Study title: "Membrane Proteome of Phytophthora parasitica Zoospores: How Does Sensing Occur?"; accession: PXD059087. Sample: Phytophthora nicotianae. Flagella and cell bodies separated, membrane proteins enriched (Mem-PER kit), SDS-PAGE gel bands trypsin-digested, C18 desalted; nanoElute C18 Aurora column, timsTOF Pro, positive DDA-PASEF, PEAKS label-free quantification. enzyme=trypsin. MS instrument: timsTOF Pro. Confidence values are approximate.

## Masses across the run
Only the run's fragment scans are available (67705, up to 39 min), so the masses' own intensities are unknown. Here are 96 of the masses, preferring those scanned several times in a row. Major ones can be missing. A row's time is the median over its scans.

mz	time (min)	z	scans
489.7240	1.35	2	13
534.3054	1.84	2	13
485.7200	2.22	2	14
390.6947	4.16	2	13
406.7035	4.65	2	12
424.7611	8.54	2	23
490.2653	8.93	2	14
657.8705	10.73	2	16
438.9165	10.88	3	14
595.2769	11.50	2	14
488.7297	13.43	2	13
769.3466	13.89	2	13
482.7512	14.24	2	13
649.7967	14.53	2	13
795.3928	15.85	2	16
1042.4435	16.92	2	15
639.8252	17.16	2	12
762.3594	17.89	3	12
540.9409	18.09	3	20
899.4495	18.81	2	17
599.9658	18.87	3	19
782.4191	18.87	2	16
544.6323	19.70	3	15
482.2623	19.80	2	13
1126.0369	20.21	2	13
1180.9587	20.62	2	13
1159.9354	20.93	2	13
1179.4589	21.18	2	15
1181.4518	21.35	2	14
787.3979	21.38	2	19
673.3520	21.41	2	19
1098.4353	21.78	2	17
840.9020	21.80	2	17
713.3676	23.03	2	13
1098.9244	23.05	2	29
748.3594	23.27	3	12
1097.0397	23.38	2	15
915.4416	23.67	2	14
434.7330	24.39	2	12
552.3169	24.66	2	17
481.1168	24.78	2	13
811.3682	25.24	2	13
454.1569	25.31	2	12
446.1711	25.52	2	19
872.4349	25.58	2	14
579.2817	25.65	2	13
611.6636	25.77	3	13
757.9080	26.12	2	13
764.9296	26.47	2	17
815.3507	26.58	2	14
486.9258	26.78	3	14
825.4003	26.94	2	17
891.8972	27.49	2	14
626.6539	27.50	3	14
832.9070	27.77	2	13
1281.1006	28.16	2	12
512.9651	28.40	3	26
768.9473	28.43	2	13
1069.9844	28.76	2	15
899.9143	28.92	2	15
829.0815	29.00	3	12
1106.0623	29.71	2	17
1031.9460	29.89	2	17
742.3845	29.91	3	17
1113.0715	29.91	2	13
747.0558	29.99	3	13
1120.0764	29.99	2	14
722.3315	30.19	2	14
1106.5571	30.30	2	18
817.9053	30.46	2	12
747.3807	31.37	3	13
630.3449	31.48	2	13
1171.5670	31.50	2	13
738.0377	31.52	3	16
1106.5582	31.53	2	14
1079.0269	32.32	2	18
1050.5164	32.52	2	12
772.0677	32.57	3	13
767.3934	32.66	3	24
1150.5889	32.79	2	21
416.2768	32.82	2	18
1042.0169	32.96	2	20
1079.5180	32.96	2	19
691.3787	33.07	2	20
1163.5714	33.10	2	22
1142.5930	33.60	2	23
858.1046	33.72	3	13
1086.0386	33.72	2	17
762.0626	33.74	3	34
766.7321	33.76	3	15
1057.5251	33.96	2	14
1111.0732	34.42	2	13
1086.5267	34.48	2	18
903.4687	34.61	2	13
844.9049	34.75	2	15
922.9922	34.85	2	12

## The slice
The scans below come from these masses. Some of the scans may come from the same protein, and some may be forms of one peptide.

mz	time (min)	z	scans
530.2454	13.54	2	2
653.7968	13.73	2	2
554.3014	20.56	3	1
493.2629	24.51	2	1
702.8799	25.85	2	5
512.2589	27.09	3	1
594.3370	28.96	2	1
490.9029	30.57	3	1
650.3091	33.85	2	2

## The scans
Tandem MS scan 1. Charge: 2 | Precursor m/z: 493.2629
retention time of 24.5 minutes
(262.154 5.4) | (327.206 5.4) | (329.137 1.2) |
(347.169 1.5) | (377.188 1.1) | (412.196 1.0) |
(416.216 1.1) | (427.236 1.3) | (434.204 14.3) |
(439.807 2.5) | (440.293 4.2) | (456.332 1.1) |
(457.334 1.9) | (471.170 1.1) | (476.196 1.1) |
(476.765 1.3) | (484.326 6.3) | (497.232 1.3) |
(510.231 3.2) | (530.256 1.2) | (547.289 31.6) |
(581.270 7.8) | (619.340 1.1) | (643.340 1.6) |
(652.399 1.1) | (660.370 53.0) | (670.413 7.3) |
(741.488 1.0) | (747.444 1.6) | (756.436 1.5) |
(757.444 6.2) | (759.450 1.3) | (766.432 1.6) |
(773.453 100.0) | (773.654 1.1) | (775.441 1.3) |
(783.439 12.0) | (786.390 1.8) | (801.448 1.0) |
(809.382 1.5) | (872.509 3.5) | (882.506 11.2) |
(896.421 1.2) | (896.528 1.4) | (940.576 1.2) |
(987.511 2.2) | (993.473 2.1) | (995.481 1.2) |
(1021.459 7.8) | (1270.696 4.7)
ID: no reliable match

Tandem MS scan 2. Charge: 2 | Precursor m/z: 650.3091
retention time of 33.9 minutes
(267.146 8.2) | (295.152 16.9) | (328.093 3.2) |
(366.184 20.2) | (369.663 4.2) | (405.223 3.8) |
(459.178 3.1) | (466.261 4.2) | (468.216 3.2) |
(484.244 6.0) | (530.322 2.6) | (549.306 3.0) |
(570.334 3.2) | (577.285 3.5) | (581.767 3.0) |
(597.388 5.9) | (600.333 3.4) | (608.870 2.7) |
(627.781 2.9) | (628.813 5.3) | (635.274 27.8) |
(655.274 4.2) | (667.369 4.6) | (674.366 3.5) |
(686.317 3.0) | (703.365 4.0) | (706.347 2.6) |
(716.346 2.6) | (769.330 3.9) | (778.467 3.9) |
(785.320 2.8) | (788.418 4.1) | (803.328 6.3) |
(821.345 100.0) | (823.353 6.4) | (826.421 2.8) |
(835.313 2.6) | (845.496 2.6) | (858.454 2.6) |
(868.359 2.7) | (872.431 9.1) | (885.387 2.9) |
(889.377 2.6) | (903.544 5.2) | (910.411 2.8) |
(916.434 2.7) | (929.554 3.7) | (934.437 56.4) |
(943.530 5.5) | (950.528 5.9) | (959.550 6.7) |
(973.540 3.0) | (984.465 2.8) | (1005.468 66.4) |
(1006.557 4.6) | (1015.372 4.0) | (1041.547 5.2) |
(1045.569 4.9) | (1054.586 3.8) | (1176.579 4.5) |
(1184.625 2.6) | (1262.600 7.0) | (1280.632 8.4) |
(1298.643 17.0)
ID: FFAIWDDTER
P(correct): 90%
From: DM10 domain-containing protein (L914_03343, W2JK64)
What each peak is: 821.345: y6; 1005.468: y8; 934.437: y7; 635.274: y5; 366.184: b3; 295.152: b2; 267.146: a2; 803.328: y6-H2O; 916.434: y7-H2O

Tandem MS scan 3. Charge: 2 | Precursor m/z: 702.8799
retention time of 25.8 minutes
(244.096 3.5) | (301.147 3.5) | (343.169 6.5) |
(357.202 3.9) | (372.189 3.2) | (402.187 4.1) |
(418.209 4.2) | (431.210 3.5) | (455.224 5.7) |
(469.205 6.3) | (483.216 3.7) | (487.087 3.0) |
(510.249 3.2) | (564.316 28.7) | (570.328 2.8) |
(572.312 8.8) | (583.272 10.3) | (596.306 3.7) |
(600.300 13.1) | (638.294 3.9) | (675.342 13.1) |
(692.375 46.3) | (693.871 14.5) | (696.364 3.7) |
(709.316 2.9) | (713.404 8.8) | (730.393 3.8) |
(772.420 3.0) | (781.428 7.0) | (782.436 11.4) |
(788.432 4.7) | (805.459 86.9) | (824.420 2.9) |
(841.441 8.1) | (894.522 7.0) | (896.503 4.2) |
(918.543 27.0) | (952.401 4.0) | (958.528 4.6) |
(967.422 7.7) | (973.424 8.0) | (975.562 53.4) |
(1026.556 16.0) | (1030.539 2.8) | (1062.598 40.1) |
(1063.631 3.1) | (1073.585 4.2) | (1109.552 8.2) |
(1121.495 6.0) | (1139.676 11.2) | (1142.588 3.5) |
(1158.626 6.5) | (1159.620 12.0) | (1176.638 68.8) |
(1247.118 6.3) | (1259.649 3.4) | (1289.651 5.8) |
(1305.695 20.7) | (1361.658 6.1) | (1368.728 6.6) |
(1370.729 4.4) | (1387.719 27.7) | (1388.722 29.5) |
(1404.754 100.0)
ID: VENSGILQGNFVK
P(correct): 99%
From: DM10 domain-containing protein (L914_03343, W2JK64)
What each peak is: 1404.754: prec; 805.459: y7; 1176.638: y11; 975.562: y9; 692.375: y6; 1062.598: y10; 564.316: y5; 918.543: y8; 1305.695: y12; 693.871: prec-H2O++; 675.342: y6-NH3; 600.300: b6; 1159.620: y11-NH3; 583.272: b6-NH3; 841.441: b8; 1158.626: y11-H2O; 469.205: b5-H2O; 788.432: y7-NH3; 418.209: int GNFV; 696.364: b7-NH3; 372.189: int NSGI; 824.420: b8-NH3

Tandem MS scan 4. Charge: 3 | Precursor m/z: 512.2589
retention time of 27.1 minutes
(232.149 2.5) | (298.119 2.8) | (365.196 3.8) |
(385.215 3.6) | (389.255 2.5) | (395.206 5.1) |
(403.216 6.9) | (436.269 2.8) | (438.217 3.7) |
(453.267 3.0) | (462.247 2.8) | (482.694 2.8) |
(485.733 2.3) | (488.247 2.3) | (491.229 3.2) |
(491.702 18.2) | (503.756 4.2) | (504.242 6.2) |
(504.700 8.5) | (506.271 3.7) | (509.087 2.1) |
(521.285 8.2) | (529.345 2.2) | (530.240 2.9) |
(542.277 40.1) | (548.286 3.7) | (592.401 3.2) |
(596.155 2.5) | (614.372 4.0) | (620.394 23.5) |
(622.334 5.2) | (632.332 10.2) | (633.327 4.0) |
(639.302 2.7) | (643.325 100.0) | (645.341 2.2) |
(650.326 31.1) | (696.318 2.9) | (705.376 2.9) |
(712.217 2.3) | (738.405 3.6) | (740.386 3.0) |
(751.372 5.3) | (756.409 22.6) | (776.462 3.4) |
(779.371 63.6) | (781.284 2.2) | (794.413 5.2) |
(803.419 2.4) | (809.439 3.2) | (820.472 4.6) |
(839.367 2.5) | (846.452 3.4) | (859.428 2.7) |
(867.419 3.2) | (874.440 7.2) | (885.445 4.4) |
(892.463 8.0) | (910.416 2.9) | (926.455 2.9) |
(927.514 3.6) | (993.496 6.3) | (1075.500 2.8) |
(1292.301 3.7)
ID: HLNVGEELTFYGR
P(correct): 99%
From: DM10 domain-containing protein (L914_03343, W2JK64)
What each peak is: 643.325: y5; 779.371: b7; 542.277: y4; 650.326: b6; 756.409: y6; 521.285: b5; 892.463: b8; 874.440: b8-H2O; 993.496: b9; 622.334: a6; 395.206: y3; 885.445: y7; 365.196: b3; 438.217: b8-NH3++; 738.405: y6-H2O; 488.247: b9-H2O++

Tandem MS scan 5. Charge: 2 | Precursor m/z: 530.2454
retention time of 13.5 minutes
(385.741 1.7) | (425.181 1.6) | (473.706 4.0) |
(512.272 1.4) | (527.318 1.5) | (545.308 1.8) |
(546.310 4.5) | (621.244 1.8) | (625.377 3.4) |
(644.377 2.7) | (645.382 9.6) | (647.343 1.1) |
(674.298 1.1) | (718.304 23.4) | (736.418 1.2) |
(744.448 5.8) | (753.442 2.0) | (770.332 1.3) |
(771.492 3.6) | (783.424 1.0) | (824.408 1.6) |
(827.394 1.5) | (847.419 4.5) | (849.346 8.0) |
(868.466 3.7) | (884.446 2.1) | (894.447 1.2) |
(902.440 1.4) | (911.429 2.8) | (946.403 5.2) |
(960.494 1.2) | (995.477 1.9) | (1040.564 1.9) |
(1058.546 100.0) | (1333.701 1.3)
ID: IPMPESDDR
P(correct): 99%
From: DM10 domain-containing protein (L914_03343, W2JK64)
What each peak is: 718.304: y6; 849.346: y7; 946.403: y8; 473.706: y8++; 621.244: y5; 425.181: y7++; 770.332: b7

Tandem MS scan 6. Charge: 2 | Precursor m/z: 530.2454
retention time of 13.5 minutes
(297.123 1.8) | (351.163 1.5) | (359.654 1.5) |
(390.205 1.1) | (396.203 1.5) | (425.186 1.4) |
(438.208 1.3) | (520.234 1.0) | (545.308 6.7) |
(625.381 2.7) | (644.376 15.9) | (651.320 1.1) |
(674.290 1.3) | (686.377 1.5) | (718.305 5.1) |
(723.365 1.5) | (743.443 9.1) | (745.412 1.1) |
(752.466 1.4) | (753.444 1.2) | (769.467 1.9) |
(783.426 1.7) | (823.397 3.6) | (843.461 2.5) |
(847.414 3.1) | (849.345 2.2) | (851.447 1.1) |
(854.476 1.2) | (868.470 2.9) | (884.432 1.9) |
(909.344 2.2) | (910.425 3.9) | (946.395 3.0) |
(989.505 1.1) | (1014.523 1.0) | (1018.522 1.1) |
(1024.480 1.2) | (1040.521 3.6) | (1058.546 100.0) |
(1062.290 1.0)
Same precursor as scan 5 and at about the same time. Shared peaks include that scan's y6, y7 and y8.
ID: IPMPESDDR
P(correct): 90%
From: DM10 domain-containing protein (L914_03343, W2JK64)
What each peak is: 718.305: y6; 946.395: y8; 849.345: y7; 359.654: y6++

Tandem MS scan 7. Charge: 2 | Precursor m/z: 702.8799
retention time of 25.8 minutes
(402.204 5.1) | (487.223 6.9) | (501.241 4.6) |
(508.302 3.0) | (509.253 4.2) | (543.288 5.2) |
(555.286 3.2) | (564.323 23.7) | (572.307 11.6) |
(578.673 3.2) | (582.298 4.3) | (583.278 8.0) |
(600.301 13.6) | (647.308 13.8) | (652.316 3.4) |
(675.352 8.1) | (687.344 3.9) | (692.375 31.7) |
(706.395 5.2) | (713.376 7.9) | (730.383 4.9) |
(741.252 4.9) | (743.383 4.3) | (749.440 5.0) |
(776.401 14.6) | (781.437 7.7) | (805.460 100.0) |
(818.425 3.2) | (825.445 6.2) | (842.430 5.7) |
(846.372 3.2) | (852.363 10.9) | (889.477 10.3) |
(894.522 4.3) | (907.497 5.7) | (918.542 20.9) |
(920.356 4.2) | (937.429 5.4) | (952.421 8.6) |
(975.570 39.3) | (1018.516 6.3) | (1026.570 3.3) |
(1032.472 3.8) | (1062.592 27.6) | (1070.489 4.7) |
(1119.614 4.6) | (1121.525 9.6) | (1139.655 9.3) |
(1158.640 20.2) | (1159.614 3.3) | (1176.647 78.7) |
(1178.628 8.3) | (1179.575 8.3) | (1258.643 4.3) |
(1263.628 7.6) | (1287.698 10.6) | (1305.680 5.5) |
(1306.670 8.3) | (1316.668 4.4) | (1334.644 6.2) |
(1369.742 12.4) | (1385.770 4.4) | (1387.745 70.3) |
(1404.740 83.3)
Same precursor as scan 3 and at about the same time. The peaks in common include that scan's y5, y6, y7, y8, y9, y10, y11 and y12.
ID: VENSGILQGNFVK
P(correct): 99%
From: DM10 domain-containing protein (L914_03343, W2JK64)
What each peak is: 805.460: y7; 1176.647: y11; 975.570: y9; 692.375: y6; 1062.592: y10; 564.323: y5; 918.542: y8; 1158.640: y11-H2O; 600.301: b6; 572.307: a6; 675.352: y6-NH3; 583.278: b6-NH3; 713.376: b7; 487.223: b5; 1305.680: y12; 1258.643: b12; 582.298: b6-H2O; 1159.614: y11-NH3

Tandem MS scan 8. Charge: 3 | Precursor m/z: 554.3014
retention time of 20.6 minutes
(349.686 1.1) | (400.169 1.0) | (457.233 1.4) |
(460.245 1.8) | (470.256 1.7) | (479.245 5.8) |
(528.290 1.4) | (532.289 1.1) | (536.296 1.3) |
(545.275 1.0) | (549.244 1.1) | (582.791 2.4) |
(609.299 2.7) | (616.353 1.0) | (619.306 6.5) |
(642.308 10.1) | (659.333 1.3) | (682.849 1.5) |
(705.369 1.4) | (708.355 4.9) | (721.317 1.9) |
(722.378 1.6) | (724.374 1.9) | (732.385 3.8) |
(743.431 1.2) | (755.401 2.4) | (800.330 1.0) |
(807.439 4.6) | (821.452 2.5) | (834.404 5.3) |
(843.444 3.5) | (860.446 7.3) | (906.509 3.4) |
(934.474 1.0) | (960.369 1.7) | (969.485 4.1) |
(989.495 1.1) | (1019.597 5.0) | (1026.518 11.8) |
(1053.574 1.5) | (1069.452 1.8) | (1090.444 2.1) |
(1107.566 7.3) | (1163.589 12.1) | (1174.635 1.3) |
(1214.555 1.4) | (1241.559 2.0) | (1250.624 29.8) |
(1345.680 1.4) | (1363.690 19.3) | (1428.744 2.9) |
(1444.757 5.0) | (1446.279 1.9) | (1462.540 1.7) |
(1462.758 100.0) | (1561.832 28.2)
ID: VVVLSHGDVLYSSGTK
P(correct): 99%
From: Cyclic nucleotide-binding domain-containing protein (L914_08210, W2NH19)
What each peak is: 1462.758: y14; 1250.624: y12; 1561.832: y15; 1363.690: y13; 1163.589: y11; 1026.518: y10; 642.308: y6; 479.245: y5; 1444.757: y14-H2O; 1019.597: b10; 807.439: b8; 969.485: y9; 906.509: b9; 755.401: y7; 1345.680: y13-H2O

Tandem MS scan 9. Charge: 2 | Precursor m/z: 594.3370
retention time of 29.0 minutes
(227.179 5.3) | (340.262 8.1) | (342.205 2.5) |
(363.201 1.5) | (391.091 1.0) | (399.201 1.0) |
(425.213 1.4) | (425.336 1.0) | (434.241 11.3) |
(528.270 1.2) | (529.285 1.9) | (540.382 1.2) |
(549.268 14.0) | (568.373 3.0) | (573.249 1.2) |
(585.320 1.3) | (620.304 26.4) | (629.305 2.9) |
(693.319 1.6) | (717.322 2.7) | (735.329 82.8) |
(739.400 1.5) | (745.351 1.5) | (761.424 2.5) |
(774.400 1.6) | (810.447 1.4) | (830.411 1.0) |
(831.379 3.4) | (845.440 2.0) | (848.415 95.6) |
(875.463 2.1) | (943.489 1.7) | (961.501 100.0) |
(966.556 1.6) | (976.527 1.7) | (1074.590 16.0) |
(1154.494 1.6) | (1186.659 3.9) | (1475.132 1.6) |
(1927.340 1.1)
ID: ILLLDADASTR
P(correct): 99%
From: DM10 domain-containing protein (L914_03343, W2JK64)
What each peak is: 961.501: y9; 848.415: y8; 735.329: y7; 620.304: y6; 1074.590: y10; 549.268: y5; 434.241: y4; 340.262: b3; 227.179: b2; 831.379: y8-NH3; 568.373: b5; 717.322: y7-H2O; 342.205: int LLD; 529.285: y10-NH3++; 943.489: y9-H2O; 363.201: y3; 540.382: a5; 830.411: y8-H2O

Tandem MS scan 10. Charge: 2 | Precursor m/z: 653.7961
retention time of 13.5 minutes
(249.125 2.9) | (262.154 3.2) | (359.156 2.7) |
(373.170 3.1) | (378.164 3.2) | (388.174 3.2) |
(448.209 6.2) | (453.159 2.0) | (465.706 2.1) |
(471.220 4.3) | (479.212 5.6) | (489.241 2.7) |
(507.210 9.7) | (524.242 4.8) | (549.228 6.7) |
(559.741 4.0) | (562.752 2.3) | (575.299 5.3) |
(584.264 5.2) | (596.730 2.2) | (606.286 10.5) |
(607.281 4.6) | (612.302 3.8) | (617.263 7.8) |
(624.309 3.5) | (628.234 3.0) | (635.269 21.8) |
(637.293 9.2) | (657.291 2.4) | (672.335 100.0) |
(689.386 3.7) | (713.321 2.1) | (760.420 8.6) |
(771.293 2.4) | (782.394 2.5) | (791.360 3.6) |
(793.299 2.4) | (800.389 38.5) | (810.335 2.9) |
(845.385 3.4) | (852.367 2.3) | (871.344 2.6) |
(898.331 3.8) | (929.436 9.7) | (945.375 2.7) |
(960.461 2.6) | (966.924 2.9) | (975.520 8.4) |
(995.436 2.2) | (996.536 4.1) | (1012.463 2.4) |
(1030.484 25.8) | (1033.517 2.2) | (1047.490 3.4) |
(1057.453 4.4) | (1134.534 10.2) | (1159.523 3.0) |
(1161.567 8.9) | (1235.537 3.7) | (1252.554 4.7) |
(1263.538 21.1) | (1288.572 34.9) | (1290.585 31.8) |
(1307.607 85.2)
ID: FETEQPEDVGR
P(correct): 90%
From: DM10 domain-containing protein (L914_03343, W2JK64)
What each peak is: 672.335: y6; 800.389: y7; 1030.484: y9; 635.269: b5; 929.436: y8; 507.210: b4; 617.263: b5-H2O; 479.212: a4; 1057.453: b9-H2O; 378.164: b3; 1159.523: y10; 249.125: a2; 359.156: int TEQ; 1012.463: y9-H2O

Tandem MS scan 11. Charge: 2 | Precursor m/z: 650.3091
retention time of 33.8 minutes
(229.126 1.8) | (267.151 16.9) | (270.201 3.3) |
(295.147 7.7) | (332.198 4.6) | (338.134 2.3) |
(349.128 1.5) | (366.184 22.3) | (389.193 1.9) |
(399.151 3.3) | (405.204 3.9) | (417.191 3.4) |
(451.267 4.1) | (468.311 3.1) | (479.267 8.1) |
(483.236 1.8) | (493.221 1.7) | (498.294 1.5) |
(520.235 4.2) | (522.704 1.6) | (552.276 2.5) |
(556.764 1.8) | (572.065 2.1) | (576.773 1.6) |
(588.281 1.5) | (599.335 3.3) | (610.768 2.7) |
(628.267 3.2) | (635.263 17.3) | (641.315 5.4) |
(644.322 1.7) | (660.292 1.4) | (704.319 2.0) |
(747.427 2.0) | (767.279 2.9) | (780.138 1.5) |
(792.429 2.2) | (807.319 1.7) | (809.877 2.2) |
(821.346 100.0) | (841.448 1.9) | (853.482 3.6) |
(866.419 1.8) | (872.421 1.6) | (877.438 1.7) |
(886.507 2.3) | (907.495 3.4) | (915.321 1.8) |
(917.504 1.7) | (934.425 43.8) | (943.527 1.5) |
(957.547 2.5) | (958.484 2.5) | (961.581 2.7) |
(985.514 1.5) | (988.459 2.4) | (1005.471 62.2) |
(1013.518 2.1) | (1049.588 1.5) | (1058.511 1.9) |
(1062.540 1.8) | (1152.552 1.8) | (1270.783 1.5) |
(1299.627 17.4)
Same precursor as scan 2 and at about the same time. Recurring here: scan 2's b2, b3, y5, y6, y7 and y8.
ID: FFAIWDDTER
P(correct): 99%
From: DM10 domain-containing protein (L914_03343, W2JK64)
What each peak is: 821.346: y6; 1005.471: y8; 934.425: y7; 366.184: b3; 635.263: y5; 267.151: a2; 479.267: b4; 295.147: b2; 332.198: int FAI; 520.235: y4; 405.204: y3; 1152.552: y9; 576.773: y9++

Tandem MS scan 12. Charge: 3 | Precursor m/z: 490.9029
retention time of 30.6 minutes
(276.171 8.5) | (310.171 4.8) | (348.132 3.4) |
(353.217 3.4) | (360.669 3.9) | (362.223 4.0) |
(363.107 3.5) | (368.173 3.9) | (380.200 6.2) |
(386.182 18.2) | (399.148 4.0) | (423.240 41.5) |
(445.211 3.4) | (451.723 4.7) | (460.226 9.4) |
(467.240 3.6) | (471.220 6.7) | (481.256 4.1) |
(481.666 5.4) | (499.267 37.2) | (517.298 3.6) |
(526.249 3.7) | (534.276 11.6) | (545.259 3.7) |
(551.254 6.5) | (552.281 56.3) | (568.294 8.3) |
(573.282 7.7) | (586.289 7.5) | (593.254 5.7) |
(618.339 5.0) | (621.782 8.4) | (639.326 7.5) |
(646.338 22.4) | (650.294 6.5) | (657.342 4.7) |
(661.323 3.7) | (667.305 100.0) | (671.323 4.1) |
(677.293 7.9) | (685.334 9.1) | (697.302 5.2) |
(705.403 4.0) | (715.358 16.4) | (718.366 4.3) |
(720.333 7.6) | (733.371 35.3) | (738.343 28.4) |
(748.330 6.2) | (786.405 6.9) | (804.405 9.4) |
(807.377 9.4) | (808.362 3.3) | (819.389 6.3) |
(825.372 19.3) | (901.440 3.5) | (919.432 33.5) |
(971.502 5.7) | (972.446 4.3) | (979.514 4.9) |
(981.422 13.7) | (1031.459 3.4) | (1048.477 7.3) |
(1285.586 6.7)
ID: TFHLFSADEFTR
P(correct): 90%
From: DM10 domain-containing protein (L914_03343, W2JK64)
What each peak is: 667.305: y5; 552.281: y4; 423.240: y3; 499.267: b4; 733.371: b6; 919.432: b8; 738.343: y6; 646.338: b5; 825.372: y7; 386.182: b3; 715.358: b6-H2O; 534.276: y4-H2O; 460.226: b8++; 804.405: b7; 807.377: y7-H2O; 685.334: y11++; 276.171: y2; 720.333: y6-H2O; 1048.477: b9; 786.405: b7-H2O; 618.339: a5; 972.446: y8; 481.256: b4-H2O; 360.669: y6-H2O++; 368.173: b3-H2O; 808.362: y7-NH3

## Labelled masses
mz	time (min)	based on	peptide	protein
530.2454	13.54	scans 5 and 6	IPMPESDDR	DM10 domain-containing protein (W2JK64)
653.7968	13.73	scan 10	FETEQPEDVGR	DM10 domain-containing protein (W2JK64)
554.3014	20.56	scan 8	VVVLSHGDVLYSSGTK	Cyclic nucleotide-binding domain-containing protein (W2NH19)
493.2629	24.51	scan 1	unknown	-
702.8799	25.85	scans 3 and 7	VENSGILQGNFVK	DM10 domain-containing protein (W2JK64)
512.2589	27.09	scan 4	HLNVGEELTFYGR	DM10 domain-containing protein (W2JK64)
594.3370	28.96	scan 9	ILLLDADASTR	DM10 domain-containing protein (W2JK64)
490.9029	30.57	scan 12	TFHLFSADEFTR	DM10 domain-containing protein (W2JK64)
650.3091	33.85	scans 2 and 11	FFAIWDDTER	DM10 domain-containing protein (W2JK64)

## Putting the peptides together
- Scans 2, 3, 4, 5, 6, 7, 9, 10, 11 and 12: 7 peptides of DM10 domain-containing protein (L914_03343, W2JK64). These scans cover residues 121-133, 137-145, 155-179, 258-267, 356-366 and 437-447 of its 621 residues.